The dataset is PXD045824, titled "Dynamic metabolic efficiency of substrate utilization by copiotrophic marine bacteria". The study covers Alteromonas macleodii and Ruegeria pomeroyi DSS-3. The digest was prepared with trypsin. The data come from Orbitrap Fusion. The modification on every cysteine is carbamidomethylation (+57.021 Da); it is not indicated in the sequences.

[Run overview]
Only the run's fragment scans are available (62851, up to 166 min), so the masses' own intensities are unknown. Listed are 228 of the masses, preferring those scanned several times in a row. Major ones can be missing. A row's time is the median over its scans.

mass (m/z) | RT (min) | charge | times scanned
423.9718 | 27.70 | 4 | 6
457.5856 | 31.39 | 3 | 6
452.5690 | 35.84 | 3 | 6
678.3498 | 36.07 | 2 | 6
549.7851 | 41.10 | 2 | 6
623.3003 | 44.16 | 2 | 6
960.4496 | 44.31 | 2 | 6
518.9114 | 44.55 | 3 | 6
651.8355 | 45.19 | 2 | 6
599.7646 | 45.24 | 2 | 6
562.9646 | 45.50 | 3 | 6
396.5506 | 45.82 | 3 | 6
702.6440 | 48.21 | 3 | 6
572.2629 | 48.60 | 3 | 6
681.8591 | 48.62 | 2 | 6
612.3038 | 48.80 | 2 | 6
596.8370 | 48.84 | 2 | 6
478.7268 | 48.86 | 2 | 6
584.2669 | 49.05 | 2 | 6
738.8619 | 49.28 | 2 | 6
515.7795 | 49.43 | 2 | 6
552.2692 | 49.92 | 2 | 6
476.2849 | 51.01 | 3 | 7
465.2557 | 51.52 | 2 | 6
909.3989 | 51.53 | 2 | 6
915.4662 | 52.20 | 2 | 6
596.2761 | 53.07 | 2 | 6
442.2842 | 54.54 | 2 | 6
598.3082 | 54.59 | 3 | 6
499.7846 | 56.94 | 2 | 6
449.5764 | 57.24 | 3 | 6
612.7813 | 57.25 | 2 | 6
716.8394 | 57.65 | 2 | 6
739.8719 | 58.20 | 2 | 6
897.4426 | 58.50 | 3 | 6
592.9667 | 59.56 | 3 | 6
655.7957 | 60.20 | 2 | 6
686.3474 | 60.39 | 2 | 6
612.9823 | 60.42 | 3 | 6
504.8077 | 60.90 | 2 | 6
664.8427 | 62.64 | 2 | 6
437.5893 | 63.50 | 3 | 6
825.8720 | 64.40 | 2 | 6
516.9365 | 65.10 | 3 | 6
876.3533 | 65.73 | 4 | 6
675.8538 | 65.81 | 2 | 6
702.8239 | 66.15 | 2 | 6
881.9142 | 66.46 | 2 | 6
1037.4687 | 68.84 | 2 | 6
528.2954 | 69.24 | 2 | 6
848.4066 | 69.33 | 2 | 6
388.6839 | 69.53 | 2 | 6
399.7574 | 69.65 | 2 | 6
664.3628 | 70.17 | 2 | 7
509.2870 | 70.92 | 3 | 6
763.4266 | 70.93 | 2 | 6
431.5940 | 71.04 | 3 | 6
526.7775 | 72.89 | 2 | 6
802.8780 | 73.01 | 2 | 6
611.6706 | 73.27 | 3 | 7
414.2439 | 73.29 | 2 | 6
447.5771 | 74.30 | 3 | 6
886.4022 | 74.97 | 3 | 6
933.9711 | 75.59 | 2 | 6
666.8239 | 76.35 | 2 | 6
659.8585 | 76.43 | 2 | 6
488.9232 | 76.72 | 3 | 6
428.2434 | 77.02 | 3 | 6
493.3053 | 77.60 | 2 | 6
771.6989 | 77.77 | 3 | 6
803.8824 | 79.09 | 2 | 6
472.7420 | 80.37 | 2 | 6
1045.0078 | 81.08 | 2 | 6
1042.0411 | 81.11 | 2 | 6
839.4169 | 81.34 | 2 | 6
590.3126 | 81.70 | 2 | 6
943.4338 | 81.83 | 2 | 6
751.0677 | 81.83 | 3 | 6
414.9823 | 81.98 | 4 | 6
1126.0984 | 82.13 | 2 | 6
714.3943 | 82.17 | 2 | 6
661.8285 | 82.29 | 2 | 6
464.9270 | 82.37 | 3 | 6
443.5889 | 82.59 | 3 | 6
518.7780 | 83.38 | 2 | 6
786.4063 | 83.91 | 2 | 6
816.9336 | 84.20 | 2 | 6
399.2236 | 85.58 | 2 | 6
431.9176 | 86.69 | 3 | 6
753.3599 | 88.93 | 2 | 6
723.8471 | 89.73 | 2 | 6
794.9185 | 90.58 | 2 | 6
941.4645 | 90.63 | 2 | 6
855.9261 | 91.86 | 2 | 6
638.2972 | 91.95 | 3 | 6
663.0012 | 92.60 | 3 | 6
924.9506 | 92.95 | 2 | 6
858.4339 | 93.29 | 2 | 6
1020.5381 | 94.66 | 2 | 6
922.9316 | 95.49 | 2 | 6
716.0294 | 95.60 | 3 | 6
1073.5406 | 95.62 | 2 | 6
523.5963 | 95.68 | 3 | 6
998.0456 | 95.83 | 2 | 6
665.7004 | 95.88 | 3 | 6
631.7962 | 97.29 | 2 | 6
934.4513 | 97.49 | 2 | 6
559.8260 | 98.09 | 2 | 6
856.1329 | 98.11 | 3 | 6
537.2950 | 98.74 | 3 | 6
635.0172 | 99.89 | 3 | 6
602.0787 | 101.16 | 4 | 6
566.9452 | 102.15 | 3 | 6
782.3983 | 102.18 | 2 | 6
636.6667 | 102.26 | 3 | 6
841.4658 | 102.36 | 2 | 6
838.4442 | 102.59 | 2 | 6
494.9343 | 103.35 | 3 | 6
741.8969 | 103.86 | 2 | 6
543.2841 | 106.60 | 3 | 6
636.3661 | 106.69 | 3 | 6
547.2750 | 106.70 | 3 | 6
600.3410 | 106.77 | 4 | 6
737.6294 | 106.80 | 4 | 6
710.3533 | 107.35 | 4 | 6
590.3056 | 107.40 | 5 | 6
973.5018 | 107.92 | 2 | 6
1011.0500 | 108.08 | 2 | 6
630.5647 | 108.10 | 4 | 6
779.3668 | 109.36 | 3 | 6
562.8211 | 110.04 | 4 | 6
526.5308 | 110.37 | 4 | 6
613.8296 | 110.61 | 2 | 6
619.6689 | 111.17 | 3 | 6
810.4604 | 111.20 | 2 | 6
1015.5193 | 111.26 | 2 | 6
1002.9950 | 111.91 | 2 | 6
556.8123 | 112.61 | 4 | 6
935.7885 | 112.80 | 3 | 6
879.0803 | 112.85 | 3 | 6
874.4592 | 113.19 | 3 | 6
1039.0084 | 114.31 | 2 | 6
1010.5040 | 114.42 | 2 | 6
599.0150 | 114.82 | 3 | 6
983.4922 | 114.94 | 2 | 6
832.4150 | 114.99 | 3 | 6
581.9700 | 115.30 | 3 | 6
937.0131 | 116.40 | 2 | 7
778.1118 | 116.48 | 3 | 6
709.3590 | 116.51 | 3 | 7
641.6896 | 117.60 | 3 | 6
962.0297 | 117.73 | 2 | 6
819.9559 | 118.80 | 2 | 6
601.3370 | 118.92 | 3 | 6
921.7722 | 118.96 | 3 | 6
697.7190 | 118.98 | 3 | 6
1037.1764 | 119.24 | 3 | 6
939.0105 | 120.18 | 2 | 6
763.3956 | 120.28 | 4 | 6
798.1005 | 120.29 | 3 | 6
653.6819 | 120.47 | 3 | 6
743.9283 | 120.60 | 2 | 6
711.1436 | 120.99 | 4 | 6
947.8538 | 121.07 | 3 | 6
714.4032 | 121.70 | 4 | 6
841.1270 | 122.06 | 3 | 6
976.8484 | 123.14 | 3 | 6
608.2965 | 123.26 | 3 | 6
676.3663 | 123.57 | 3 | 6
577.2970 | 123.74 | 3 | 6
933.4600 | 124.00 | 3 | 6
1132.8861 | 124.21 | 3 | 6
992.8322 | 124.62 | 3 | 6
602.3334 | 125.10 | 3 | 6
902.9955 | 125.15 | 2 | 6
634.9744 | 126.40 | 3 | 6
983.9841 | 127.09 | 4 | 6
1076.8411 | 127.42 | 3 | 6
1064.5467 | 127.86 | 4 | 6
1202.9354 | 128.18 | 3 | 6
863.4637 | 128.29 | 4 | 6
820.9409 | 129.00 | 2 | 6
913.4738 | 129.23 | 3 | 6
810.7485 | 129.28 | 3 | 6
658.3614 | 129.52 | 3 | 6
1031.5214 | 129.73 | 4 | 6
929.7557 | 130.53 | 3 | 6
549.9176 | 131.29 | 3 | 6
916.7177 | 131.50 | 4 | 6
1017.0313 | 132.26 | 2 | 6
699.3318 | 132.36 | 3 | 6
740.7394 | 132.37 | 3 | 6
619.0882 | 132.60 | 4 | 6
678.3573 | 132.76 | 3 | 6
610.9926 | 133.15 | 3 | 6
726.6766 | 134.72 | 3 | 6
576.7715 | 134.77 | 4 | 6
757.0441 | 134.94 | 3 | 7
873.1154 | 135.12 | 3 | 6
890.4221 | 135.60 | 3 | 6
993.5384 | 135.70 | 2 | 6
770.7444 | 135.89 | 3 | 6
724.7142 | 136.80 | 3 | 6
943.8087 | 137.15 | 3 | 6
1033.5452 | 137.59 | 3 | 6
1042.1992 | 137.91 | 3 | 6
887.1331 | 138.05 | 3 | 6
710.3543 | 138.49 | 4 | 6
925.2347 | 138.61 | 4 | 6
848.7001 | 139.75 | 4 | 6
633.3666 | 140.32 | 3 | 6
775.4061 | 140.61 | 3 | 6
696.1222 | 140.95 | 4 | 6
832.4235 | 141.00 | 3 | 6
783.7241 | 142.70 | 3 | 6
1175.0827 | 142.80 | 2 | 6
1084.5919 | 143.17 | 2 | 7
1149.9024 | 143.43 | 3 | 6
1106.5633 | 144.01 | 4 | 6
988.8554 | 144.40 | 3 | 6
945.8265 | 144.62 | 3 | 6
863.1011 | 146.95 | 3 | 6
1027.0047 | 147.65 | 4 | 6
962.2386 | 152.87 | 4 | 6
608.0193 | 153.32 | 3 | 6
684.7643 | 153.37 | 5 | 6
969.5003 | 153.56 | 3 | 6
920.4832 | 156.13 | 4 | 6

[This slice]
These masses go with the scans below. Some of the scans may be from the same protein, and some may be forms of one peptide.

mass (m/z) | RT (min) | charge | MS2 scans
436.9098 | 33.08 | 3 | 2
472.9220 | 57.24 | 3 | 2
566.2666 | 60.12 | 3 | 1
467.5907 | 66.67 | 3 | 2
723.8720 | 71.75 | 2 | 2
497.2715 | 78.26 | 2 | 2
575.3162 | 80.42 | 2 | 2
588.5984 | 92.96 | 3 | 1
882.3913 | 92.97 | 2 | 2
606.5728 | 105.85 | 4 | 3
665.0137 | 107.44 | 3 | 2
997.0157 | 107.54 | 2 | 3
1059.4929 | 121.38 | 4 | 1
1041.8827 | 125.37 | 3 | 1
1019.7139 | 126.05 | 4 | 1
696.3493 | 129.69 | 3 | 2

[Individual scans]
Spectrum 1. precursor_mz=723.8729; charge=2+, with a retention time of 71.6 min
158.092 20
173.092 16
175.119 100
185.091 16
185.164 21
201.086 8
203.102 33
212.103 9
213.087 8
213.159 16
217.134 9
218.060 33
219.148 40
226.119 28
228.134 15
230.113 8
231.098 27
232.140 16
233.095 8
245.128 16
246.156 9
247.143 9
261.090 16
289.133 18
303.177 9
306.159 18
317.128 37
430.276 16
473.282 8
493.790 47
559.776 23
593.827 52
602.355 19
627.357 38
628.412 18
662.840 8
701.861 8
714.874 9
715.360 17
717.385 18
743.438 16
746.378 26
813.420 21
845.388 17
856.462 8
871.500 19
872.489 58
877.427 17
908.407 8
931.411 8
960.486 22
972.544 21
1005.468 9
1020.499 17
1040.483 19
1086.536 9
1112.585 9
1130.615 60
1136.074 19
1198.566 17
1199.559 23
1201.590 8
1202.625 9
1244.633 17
Labelled peaks:
175.12 → y1 +R
246.16 → y2 +A
430.28 → y4 +AI
628.41 → y6 +VV
743.44 → y7 +D
871.50 → y8 +Q
972.54 → y9 +T
1130.62 → y11 +GT
218.06 → b2 +CG
317.13 → b3 +V
1201.59 → b12
158.09 → y1-NH3
289.13 → a3
715.36 → p-NH3^2
Proposed peptide: CGVGTTQDVVAIAR (0.99)
From: 3-hydroxy-D-aspartate aldolase (SPOA0146, Q5LL81)
Probably co-isolated: TEEGKIYQRPFGGHTTEFGEGPAVQR (4+), giving b2 231.10, y2 303.18, y4 473.28, y6 627.36, y8 813.42, y9 960.49

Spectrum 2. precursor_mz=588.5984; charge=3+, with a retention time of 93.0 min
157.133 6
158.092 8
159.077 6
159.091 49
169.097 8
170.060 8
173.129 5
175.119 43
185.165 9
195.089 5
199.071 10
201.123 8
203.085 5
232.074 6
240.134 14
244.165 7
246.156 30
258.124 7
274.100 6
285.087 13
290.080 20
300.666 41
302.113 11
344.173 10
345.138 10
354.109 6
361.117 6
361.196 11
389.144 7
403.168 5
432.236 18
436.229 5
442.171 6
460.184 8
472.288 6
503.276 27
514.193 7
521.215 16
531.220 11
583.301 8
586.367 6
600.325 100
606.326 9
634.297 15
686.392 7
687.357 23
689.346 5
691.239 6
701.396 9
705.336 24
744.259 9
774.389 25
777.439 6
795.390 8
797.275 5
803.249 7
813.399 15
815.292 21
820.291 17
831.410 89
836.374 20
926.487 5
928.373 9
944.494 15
Labelled peaks:
175.12 → y1 +R
361.20 → y2 +W
432.24 → y3 +A
503.28 → y4 +A
600.33 → y5 +P
300.67 → y5^2
687.36 → y6 +S
774.39 → y7 +S
831.41 → y8 +G
944.49 → y9 +L
302.11 → b2 +WD
389.14 → b3 +S
460.18 → b4 +A
531.22 → b5 +A
820.29 → b7 +CE
158.09 → y1-NH3
344.17 → y2-NH3
583.30 → y5-NH3
813.40 → y8-H2O
926.49 → y9-H2O
442.17 → b4-H2O
159.08 → int SA
169.10 → int PA
232.07 → int AC
240.13 → int PAA
258.12 → int AW
290.08 → int CE
345.14 → int DSAA
361.12 → int ACE
159.09 → immonium W
Proposed peptide: WDSAACELGSSPAAWR (0.99)
From: CaiB/BaiF family protein (SPO0264, Q5LX44)

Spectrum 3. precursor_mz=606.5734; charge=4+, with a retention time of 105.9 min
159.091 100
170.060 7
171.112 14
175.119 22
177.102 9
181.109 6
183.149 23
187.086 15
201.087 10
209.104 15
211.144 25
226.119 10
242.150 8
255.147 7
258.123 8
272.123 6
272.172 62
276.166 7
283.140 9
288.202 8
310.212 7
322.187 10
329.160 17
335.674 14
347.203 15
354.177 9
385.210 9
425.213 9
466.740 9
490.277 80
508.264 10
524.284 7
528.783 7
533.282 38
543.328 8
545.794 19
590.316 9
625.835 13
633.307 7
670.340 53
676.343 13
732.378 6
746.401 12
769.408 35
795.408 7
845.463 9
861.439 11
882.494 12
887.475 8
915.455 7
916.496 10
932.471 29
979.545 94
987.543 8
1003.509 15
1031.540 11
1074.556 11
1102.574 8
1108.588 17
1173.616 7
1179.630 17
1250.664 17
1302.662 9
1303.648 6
Labelled peaks:
175.12 → y1 +R
276.17 → y2 +T
347.20 → y3 +A
533.28 → y4 +W
670.34 → y5 +H
335.67 → y5^2
769.41 → y6 +V
385.21 → y6^2
882.49 → y7 +L
979.55 → y8 +P
490.28 → y8^2
1108.59 → y9 +E
1179.63 → y10 +A
590.32 → y10^2
1250.66 → y11 +A
625.84 → y11^2
746.40 → y14^2 +AAV
887.48 → y17^2 +PQG
329.16 → b3 +AAW
932.47 → b9
466.74 → b9^2
1003.51 → b10 +A
1074.56 → b11 +A
1173.62 → b12 +V
545.79 → y9-H2O^2
171.11 → int AV
181.11 → int AH-CO
183.15 → int PL-CO
201.09 → int AE
209.10 → int AH
211.14 → int PL
226.12 → int PQ
242.15 → int AAV
258.12 → int AW
272.12 → int AAE
283.14 → int PQG
310.21 → int PLV
322.19 → int LAH
354.18 → int PQGA
425.21 → int PQGAA
508.26 → int WLAH
524.28 → int PQGAAV
159.09 → immonium W
Proposed peptide: AAWLAHPQGAAVAAEPLVHWATR (0.99)
From: CaiB/BaiF family protein (SPO0264, Q5LX44)

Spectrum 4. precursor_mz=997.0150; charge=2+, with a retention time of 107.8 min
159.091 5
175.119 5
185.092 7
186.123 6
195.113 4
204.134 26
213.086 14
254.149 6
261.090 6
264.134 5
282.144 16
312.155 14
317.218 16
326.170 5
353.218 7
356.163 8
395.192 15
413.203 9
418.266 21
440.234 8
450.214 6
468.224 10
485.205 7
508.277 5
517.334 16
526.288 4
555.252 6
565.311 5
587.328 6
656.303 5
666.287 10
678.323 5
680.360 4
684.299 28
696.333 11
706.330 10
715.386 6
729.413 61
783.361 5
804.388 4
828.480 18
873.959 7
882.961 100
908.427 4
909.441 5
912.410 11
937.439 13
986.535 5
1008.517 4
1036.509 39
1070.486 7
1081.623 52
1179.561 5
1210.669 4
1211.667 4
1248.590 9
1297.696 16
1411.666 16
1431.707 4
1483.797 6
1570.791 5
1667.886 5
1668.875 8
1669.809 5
Labelled peaks:
204.13 → y2 +GK
317.22 → y3 +L
418.27 → y4 +T
517.33 → y5 +V
729.41 → y7 +PD
828.48 → y8 +V
1081.62 → y11 +PGV
1210.67 → y12 +E
1297.70 → y13 +S
882.96 → y17^2
326.17 → b3 +IDP
696.33 → b6 +PSW
783.36 → b7 +S
912.41 → b8 +E
186.12 → y2-H2O
873.96 → y17-H2O^2
678.32 → b6-H2O
185.09 → int PS
195.11 → int PP
213.09 → int DP
254.15 → int PGV
264.13 → int PPS-H2O
282.14 → int PPS
312.16 → int VPD
353.22 → int PGVV
413.20 → int PDVT
468.22 → int PPSW
526.29 → int PDVTL
555.25 → int PPSWS
684.30 → int PPSWSE
159.09 → immonium W
1211.67 → y12 M+1
Proposed peptide: IDPPSWSEPGVVPDVTLGK (0.99)
From: CaiB/BaiF family protein (SPO0264, Q5LX44)

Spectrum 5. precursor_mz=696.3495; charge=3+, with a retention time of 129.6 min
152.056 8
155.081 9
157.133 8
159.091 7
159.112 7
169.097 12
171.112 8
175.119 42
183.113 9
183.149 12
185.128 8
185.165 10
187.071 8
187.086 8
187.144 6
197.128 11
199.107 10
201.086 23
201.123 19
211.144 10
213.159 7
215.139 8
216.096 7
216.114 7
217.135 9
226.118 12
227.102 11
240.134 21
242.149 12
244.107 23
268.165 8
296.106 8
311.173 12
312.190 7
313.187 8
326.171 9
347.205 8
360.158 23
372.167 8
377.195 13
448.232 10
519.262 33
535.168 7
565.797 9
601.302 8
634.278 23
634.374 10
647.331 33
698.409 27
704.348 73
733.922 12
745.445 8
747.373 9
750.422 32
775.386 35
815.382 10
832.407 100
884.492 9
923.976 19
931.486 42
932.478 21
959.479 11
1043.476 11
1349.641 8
Labelled peaks:
175.12 → y1 +R
377.20 → y3 +AM
448.23 → y4 +A
647.33 → y7 +GAA
704.35 → y8 +G
775.39 → y9 +A
832.41 → y10 +G
931.49 → y11 +V
244.11 → b2 +GW
372.17 → b3 +Q
1043.48 → b10
815.38 → y10-NH3
216.11 → a2
157.13 → int AI-CO
185.13 → int AI
185.17 → int IV-CO
187.07 → int AD
187.14 → int TL-CO
197.13 → int TL-H2O
201.09 → int EA
213.16 → int IV
215.14 → int TL
159.09 → immonium W
Proposed peptide: GWQADTLEAAIVGAGGAAAAMR (0.99)
From: CaiB/BaiF family protein (SPO0264, Q5LX44)

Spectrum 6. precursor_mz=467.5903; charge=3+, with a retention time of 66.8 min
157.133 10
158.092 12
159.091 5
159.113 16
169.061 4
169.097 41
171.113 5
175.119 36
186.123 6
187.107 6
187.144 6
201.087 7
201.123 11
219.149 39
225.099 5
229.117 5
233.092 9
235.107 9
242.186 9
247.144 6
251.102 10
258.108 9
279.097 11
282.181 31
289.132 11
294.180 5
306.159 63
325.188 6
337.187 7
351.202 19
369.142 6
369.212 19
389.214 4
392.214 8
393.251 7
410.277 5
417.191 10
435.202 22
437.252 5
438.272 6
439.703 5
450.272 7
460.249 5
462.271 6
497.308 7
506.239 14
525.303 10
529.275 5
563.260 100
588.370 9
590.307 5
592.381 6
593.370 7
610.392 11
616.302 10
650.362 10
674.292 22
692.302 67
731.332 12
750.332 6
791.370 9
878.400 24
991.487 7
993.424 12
Labelled peaks:
175.12 → y1 +R
306.16 → y2 +M
435.20 → y3 +E
506.24 → y4 +A
563.26 → y5 +G
692.30 → y6 +E
791.37 → y7 +V
878.40 → y8 +S
439.70 → y8^2
991.49 → y9 +L
242.19 → b2 +LK
410.28 → b4 +PA
610.39 → b6 +LS
158.09 → y1-NH3
289.13 → y2-NH3
417.19 → y3-H2O
674.29 → y6-H2O
393.25 → b4-NH3
592.38 → b6-H2O
593.37 → b6-NH3
159.11 → int SV-CO
169.10 → int PA
187.11 → int SV
201.09 → int AE
201.12 → int LS
229.12 → int VE
258.11 → int EGA
282.18 → int PAL
369.21 → int PALS
Proposed peptide: LKPALSVEGAEMR (0.99)
From: CaiB/BaiF family protein (SPO0264, Q5LX44)
Probably co-isolated: FVYDFDSHSSAK (3+), giving b2 247.14, y4 392.21, y5 529.28, y6 616.30, y7 731.33, y9 993.42

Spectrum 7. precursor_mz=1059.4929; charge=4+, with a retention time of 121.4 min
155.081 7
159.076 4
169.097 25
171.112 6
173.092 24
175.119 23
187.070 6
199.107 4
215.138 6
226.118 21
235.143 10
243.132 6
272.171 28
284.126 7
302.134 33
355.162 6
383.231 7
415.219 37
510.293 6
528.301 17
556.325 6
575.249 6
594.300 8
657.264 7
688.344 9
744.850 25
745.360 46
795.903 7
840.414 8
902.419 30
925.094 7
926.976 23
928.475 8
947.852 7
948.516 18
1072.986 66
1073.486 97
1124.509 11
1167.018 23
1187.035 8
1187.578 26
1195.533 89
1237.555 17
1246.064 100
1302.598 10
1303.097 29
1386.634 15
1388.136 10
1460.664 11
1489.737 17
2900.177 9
Labelled peaks:
175.12 → y1 +R
556.33 → y5
1187.58 → y10
594.30 → y10^2
1302.60 → y11 +D
744.85 → y12^2 +W
902.42 → y15^2 +LSD
1072.99 → y18^2 +PED
1167.02 → y20^2 +ST
1195.53 → y21^2 +G
1246.06 → y22^2 +T
1386.63 → y25^2 +PAI
173.09 → b2 +TA
302.13 → b3 +E
415.22 → b4 +L
528.30 → b5 +L
688.34 → b6 +C
745.36 → b7 +G
1460.66 → b14
1187.04 → y21-NH3^2
1237.56 → y22-NH3^2
155.08 → b2-H2O
284.13 → b3-H2O
510.29 → b5-H2O
840.41 → b8-H2O
159.08 → int TG
169.10 → int PA
171.11 → int GL
187.07 → int GE
199.11 → int TP
215.14 → int IT
226.12 → int GPA
243.13 → int EL
355.16 → int EGPA
383.23 → int PAIT
1073.49 → y18^2 M+1
Proposed peptide: TAELLCGLETGEEGPAITGSTPEDLSDWDEQTSWGPARR at M+3 (0.90)
From: CaiB/BaiF family protein (SPO0264, Q5LX44)

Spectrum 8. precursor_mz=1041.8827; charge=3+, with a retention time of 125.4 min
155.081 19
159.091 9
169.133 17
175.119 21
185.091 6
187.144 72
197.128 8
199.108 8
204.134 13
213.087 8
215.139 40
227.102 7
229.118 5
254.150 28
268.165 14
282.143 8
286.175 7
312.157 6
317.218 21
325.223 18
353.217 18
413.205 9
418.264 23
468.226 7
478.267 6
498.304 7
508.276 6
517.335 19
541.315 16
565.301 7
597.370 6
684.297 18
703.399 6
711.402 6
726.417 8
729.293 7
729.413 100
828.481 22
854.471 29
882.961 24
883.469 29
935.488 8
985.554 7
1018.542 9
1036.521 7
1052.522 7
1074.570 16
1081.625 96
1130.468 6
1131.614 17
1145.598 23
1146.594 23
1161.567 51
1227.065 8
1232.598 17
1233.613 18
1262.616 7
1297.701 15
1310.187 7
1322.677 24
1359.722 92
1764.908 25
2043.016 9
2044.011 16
Relative to scan 4, this peptide measures about 1130.61 Da heavier. Shared peaks include scan 4's y3, y4, y5, y7, y8, y11, y13 and y17^2. Shifted by that mass: scan 4's b8 to 2043.02 (b19 here).
Labelled peaks:
204.13 → y2 +GK
317.22 → y3 +L
418.26 → y4 +T
517.34 → y5 +V
729.41 → y7 +PD
828.48 → y8 +V
1081.63 → y11 +PGV
541.32 → y11^2
1297.70 → y13 +SE
1764.91 → y17
882.96 → y17^2
215.14 → b2 +TL
286.18 → b3 +A
1131.61 → b11
1359.72 → b13 +ID
2043.02 → b19
711.40 → y7-H2O
197.13 → b2-H2O
268.17 → b3-H2O
187.14 → a2
155.08 → int PG
185.09 → int PS
199.11 → int EP-CO
213.09 → int DP
227.10 → int EP
229.12 → int EV
254.15 → int PGV
282.14 → int PPS
312.16 → int VPD
353.22 → int PGVV
413.21 → int PDVT
468.23 → int PPSW
498.30 → int EVLR
565.30 → int PGVVPD
684.30 → int PPSWSE
159.09 → immonium W
883.47 → y17^2 M+1
2044.01 → b19 M+1
Proposed peptide: TLAGYGAEVLRIDPPSWSEPGVVPDVTLGK (0.90)
From: CaiB/BaiF family protein (SPO0264, Q5LX44)

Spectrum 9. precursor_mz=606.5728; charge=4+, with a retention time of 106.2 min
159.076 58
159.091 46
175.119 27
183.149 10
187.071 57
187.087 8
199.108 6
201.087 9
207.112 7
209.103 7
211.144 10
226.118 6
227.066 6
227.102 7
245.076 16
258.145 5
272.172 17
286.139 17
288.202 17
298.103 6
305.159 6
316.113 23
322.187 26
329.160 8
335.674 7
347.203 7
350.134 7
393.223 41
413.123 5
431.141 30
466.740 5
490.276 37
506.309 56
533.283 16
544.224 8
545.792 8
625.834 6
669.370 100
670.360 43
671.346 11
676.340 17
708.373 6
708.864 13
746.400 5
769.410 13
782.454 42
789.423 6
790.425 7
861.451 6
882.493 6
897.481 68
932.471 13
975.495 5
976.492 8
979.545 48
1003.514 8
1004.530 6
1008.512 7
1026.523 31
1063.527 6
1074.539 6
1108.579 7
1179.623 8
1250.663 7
The same precursor as scan 3 and at about the same time. Shared peaks include that scan's y7, y8, y8^2, y9, y10, y11, y11^2 and y14^2.
Labelled peaks:
175.12 → y1 +R
347.20 → y3 +AT
533.28 → y4 +W
335.67 → y5^2 +H
769.41 → y6 +V
882.49 → y7 +L
979.55 → y8 +P
490.28 → y8^2
1108.58 → y9 +E
1179.62 → y10 +A
1250.66 → y11 +A
625.83 → y11^2
746.40 → y14^2 +AAV
329.16 → b3 +AAW
932.47 → b9
466.74 → b9^2
1003.51 → b10 +A
1074.54 → b11 +A
545.79 → y9-H2O^2
322.19 → int LAH
159.09 → immonium W
Proposed peptide: AAWLAHPQGAAVAAEPLVHWATR (0.99)
From: CaiB/BaiF family protein (SPO0264, Q5LX44)

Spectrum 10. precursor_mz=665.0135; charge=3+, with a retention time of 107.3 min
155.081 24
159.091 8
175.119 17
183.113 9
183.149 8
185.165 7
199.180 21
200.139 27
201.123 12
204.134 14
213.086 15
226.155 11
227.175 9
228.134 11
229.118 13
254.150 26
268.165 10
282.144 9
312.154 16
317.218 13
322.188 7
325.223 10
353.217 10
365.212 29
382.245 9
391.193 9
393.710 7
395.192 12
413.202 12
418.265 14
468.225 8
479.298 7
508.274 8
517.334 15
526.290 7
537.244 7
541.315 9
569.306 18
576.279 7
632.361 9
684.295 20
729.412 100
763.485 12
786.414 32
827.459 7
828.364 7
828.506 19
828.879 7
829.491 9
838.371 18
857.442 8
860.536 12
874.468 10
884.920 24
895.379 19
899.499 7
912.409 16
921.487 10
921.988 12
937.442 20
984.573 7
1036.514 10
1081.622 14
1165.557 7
Same neutral mass as scan 4, in a different charge state. Recurring here: scan 4's b8, y2, y3, y4, y5, y7 and y11.
Labelled peaks:
204.13 → y2 +GK
317.22 → y3 +L
418.27 → y4 +T
517.33 → y5 +V
632.36 → y6 +D
729.41 → y7 +P
365.21 → y7^2
984.57 → y10 +GVV
1081.62 → y11 +P
541.32 → y11^2
229.12 → b2 +ID
912.41 → b8
1165.56 → b11 +PGV
201.12 → a2
254.15 → int PGV
282.14 → int PPS
312.15 → int VPD
353.22 → int PGVV
413.20 → int PDVT
468.23 → int PPSW
526.29 → int PDVTL
684.30 → int PPSWSE
159.09 → immonium W
Proposed peptide: IDPPSWSEPGVVPDVTLGK (0.98)
From: CaiB/BaiF family protein (SPO0264, Q5LX44)

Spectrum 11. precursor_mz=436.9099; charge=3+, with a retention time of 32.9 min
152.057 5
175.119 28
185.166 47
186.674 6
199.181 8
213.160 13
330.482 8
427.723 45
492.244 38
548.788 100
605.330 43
Labelled peaks:
175.12 → y1 +R
427.72 → y8^2
492.24 → y9^2 +E
548.79 → y10^2 +I
605.33 → y11^2 +L
213.16 → b2 +VL
185.17 → a2
Proposed peptide: VLIEAHSGGNRR (0.90)
From: DMSP lyase (dddP, Q5LR33)

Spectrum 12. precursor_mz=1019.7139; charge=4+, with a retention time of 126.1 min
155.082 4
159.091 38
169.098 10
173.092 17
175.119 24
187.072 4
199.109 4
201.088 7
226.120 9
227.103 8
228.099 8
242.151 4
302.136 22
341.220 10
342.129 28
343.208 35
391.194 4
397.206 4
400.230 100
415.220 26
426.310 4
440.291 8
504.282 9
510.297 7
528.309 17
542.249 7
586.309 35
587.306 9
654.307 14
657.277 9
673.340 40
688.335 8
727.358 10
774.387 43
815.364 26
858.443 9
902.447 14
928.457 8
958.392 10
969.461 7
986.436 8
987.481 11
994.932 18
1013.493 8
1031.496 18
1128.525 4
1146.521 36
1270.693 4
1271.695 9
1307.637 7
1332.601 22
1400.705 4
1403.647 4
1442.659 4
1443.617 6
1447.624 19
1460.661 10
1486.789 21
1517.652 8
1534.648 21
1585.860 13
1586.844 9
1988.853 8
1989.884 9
Labelled peaks:
175.12 → y1 +R
343.21 → y3 +PA
400.23 → y4 +G
586.31 → y5 +W
673.34 → y6 +S
774.39 → y7 +T
902.45 → y8 +Q
1031.50 → y9 +E
1146.52 → y10 +D
1332.60 → y11 +W
1447.62 → y12 +D
1534.65 → y13 +S
1988.85 → y17
994.93 → y17^2
173.09 → b2 +TA
302.14 → b3 +E
415.22 → b4 +L
528.31 → b5 +L
688.34 → b6 +C
858.44 → b8 +GL
987.48 → b9 +E
1403.65 → b13
1460.66 → b14 +G
1013.49 → y9-H2O
1128.53 → y10-H2O
1517.65 → y13-NH3
815.36 → y14-H2O^2
986.44 → y17-NH3^2
155.08 → b2-H2O
397.21 → b4-H2O
510.30 → b5-H2O
969.46 → b9-H2O
1442.66 → b14-H2O
169.10 → int PA
187.07 → int GE
199.11 → int TP
201.09 → int AE
226.12 → int GPA
227.10 → int PE
342.13 → int PED
542.25 → int PEDLS
657.28 → int PEDLSD
159.09 → immonium W
Proposed peptide: TAELLCGLETGEEGPAITGSTPEDLSDWDEQTSWGPAR (0.99)
From: CaiB/BaiF family protein (SPO0264, Q5LX44)

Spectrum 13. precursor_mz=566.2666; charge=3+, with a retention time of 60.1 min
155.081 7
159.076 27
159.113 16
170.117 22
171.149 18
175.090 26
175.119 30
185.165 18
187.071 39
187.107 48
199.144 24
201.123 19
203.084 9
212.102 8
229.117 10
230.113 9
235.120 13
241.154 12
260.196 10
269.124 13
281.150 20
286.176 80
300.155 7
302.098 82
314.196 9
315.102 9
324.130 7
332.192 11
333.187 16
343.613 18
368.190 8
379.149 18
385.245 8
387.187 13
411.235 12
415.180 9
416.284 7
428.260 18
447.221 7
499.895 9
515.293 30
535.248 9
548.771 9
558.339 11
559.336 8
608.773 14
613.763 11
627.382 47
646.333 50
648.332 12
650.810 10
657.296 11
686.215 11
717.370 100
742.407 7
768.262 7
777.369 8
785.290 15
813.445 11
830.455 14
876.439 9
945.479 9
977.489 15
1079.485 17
Labelled peaks:
260.20 → y2 +LK
416.28 → y4 +GV
627.38 → y6 +PN
314.20 → y6^2
742.41 → y7 +D
813.45 → y8 +A
315.10 → b5^2
686.22 → b6 +G
343.61 → b6^2
785.29 → b7 +V
Proposed peptide: CSDEHGVVADPNGVLK (0.90)
From: 3-hydroxy-D-aspartate aldolase (SPOA0146, Q5LL81)

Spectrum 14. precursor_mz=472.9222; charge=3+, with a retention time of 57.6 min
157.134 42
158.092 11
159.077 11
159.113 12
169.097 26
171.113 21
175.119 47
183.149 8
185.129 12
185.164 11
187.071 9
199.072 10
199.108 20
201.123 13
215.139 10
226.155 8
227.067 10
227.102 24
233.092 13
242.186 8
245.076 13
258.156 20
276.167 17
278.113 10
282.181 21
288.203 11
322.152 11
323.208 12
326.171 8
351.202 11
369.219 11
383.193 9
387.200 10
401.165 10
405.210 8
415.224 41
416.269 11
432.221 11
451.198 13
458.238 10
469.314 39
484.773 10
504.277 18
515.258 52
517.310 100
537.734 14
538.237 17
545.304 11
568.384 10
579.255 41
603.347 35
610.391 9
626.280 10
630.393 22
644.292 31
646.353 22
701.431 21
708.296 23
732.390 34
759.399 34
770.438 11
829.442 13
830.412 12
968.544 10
Compared with scan 6, this peptide measures about 16.00 Da heavier. Recurring here: scan 6's b2, b6 and y1. Shifted by that mass: that scan's y2 to 322.15, y3 to 451.20, y5 to 579.26, y6 to 708.30.
Labelled peaks:
175.12 → y1 +R
322.15 → y2 +M(ox)
451.20 → y3 +E
579.26 → y5 +GA
708.30 → y6 +E
242.19 → b2 +LK
610.39 → b6
158.09 → y1-NH3
258.16 → y2-CH4SO
387.20 → y3-CH4SO
458.24 → y4-CH4SO
515.26 → y5-CH4SO
Proposed peptide: LKPALSVEGAEM(ox)R (0.90)
From: CaiB/BaiF family protein (SPO0264, Q5LX44)

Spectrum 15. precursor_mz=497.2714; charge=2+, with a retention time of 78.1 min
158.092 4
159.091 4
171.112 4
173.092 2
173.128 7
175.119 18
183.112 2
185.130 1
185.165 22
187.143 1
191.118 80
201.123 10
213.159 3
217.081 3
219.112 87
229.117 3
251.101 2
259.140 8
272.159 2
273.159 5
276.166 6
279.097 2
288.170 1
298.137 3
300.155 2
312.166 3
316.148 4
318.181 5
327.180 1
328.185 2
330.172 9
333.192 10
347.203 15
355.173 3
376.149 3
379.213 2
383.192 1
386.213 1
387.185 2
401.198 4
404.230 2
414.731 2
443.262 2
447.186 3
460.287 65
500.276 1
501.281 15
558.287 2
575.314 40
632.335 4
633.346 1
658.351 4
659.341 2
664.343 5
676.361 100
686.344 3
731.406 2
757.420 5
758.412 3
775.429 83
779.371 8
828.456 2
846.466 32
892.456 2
Labelled peaks:
175.12 → y1 +R
276.17 → y2 +T
347.20 → y3 +A
460.29 → y4 +L
575.31 → y5 +D
676.36 → y6 +T
775.43 → y7 +V
846.47 → y8 +A
219.11 → b2 +FA
318.18 → b3 +V
158.09 → y1-NH3
259.14 → y2-NH3
443.26 → y4-NH3
558.29 → y5-NH3
658.35 → y6-H2O
659.34 → y6-NH3
757.42 → y7-H2O
379.21 → y7-H2O^2
828.46 → y8-H2O
414.73 → y8-H2O^2
191.12 → a2
171.11 → int AV
173.09 → int AT
173.13 → int VT-CO
183.11 → int VT-H2O
185.13 → int LA
201.12 → int VT
217.08 → int TD
229.12 → int DL
272.16 → int AVT
298.14 → int VTD-H2O
300.16 → int DLA
316.15 → int VTD
387.19 → int AVTD
Proposed peptide: FAVTDLATR (0.99)
From: CaiB/BaiF family protein (SPO0264, Q5LX44)

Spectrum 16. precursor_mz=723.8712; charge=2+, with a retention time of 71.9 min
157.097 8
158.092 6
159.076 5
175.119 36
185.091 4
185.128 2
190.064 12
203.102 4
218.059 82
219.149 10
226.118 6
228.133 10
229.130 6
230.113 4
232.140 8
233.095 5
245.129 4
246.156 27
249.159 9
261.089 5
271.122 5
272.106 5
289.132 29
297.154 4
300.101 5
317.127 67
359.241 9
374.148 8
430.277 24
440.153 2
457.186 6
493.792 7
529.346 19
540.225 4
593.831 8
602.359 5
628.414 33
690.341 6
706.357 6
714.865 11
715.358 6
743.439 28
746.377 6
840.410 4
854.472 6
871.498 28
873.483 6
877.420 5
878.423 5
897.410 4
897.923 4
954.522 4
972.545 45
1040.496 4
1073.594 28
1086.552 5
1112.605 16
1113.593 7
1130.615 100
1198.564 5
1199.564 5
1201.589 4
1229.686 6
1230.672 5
The same precursor as scan 1 and at about the same time. Recurring here: that scan's y1, y2, y4, y6, y7, y8, y9 and y11.
Labelled peaks:
175.12 → y1 +R
246.16 → y2 +A
359.24 → y3 +I
430.28 → y4 +A
529.35 → y5 +V
628.41 → y6 +V
743.44 → y7 +D
871.50 → y8 +Q
972.55 → y9 +T
1073.59 → y10 +T
1130.62 → y11 +G
1229.69 → y12 +V
218.06 → b2 +CG
317.13 → b3 +V
374.15 → b4 +G
1201.59 → b12
158.09 → y1-NH3
229.13 → y2-NH3
854.47 → y8-NH3
1112.61 → y11-H2O
1113.59 → y11-NH3
457.19 → b5-H2O
190.06 → a2
289.13 → a3
714.87 → p-H2O^2
715.36 → p-NH3^2
157.10 → int GV
159.08 → int GT
185.09 → int TT-H2O
185.13 → int AI
203.10 → int TT
230.11 → int TQ
Proposed peptide: CGVGTTQDVVAIAR (0.99)
From: 3-hydroxy-D-aspartate aldolase (SPOA0146, Q5LL81)

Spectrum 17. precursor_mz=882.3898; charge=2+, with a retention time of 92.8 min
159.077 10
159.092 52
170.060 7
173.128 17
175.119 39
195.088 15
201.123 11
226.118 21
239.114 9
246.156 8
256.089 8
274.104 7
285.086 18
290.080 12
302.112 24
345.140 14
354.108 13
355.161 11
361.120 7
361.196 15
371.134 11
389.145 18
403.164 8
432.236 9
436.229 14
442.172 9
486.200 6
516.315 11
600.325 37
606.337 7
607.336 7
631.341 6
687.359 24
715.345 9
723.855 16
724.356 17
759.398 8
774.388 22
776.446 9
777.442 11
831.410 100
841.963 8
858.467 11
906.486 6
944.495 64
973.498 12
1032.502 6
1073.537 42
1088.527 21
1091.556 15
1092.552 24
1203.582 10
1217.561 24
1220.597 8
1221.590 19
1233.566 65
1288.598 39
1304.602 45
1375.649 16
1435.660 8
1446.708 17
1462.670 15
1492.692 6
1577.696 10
Same neutral mass as scan 2, at another charge and at about the same time. Shared peaks include that scan's y1, y2, y3, y5, y6, y7, y8 and y9.
Labelled peaks:
175.12 → y1 +R
361.20 → y2 +W
432.24 → y3 +A
600.33 → y5 +PA
687.36 → y6 +S
774.39 → y7 +S
831.41 → y8 +G
944.50 → y9 +L
1073.54 → y10 +E
1233.57 → y11 +C
1304.60 → y12 +A
1375.65 → y13 +A
1462.67 → y14 +S
1577.70 → y15 +D
302.11 → b2 +WD
389.15 → b3 +S
371.13 → b3-H2O
442.17 → b4-H2O
159.08 → int SA
274.10 → int DSA
290.08 → int CE
345.14 → int DSAA
361.12 → int ACE
403.16 → int CEL
159.09 → immonium W
Proposed peptide: WDSAACELGSSPAAWR (0.99)
From: CaiB/BaiF family protein (SPO0264, Q5LX44)

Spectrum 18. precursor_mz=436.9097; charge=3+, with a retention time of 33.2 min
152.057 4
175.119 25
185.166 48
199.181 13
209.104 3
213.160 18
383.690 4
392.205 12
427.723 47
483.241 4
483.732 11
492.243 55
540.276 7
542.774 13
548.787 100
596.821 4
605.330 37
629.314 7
The same precursor as scan 11 and at about the same time. Recurring here: that scan's b2, y1, y8^2, y9^2, y10^2 and y11^2.
Labelled peaks:
175.12 → y1 +R
392.21 → y7^2
427.72 → y8^2 +A
492.24 → y9^2 +E
548.79 → y10^2 +I
605.33 → y11^2 +L
213.16 → b2 +VL
629.31 → y6-NH3
383.69 → y7-NH3^2
483.24 → y9-H2O^2
483.73 → y9-NH3^2
540.28 → y10-NH3^2
596.82 → y11-NH3^2
185.17 → a2
209.10 → int AH
Proposed peptide: VLIEAHSGGNRR (0.99)
From: DMSP lyase (dddP, Q5LR33)

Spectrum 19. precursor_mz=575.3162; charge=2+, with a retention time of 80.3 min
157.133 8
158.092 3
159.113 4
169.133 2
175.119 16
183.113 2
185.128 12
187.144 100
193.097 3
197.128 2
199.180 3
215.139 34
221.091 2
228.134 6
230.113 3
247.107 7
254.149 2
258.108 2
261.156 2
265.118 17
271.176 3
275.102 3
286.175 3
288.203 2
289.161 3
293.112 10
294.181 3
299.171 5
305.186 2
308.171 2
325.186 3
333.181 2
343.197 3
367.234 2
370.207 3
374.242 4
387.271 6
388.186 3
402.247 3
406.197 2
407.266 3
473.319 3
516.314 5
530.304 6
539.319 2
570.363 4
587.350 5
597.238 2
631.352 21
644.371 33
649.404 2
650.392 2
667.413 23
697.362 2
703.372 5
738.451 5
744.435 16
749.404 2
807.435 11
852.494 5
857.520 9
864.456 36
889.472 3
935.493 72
Labelled peaks:
175.12 → y1 +R
288.20 → y2 +L
387.27 → y3 +V
516.31 → y4 +E
587.35 → y5 +A
294.18 → y5^2
644.37 → y6 +G
807.44 → y7 +Y
864.46 → y8 +G
935.49 → y9 +A
215.14 → b2 +TL
286.18 → b3 +A
343.20 → b4 +G
158.09 → y1-NH3
271.18 → y2-NH3
197.13 → b2-H2O
325.19 → b4-H2O
187.14 → a2
157.13 → int LA-CO
185.13 → int LA
193.10 → int GY-CO
221.09 → int GY
258.11 → int GAE
Proposed peptide: TLAGYGAEVLR (0.99)
From: CaiB/BaiF family protein (SPO0264, Q5LX44)
Probably co-isolated: VAHECILDTRPLNDEGGVSVDDVAKR (5+), giving b3 308.17, y4 473.32, y6 703.37, y8 889.47

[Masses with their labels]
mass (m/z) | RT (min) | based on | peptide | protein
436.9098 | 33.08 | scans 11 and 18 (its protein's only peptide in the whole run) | VLIEAHSGGNRR | dddP (rests on one peptide)
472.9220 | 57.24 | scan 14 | LKPALSVEGAEM(ox)R | CaiB/BaiF family protein (Q5LX44)
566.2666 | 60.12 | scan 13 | CSDEHGVVADPNGVLK | 3-hydroxy-D-aspartate aldolase (Q5LL81)
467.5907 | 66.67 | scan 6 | LKPALSVEGAEMR | CaiB/BaiF family protein (Q5LX44)
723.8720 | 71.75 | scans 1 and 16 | CGVGTTQDVVAIAR | 3-hydroxy-D-aspartate aldolase (Q5LL81)
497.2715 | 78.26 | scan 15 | FAVTDLATR | CaiB/BaiF family protein (Q5LX44)
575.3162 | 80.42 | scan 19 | TLAGYGAEVLR | CaiB/BaiF family protein (Q5LX44)
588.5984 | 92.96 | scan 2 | WDSAACELGSSPAAWR | CaiB/BaiF family protein (Q5LX44)
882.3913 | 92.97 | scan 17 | WDSAACELGSSPAAWR | CaiB/BaiF family protein (Q5LX44)
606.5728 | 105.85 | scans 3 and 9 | AAWLAHPQGAAVAAEPLVHWATR | CaiB/BaiF family protein (Q5LX44)
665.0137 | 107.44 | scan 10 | IDPPSWSEPGVVPDVTLGK | CaiB/BaiF family protein (Q5LX44)
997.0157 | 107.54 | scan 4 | IDPPSWSEPGVVPDVTLGK | CaiB/BaiF family protein (Q5LX44)
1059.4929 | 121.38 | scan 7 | TAELLCGLETGEEGPAITGSTPEDLSDWDEQTSWGPARR at M+3 | CaiB/BaiF family protein (Q5LX44)
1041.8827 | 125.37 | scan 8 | TLAGYGAEVLRIDPPSWSEPGVVPDVTLGK | CaiB/BaiF family protein (Q5LX44)
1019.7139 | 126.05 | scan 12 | TAELLCGLETGEEGPAITGSTPEDLSDWDEQTSWGPAR | CaiB/BaiF family protein (Q5LX44)
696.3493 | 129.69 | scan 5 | GWQADTLEAAIVGAGGAAAAMR | CaiB/BaiF family protein (Q5LX44)

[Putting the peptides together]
- Scans 1, 13 and 16: 2 peptides of 3-hydroxy-D-aspartate aldolase (SPOA0146, Q5LL81). These scans cover residues 163-176 and 329-344 of its 387 residues.
- Scans 2, 3, 4, 5, 6, 7, 8, 9, 10, 12, 14, 15, 17 and 19: 10 peptides of CaiB/BaiF family protein (SPO0264, Q5LX44). These scans cover residues 25-33, 129-150, 153-175, 210-239 and 376-443 of its 443 residues.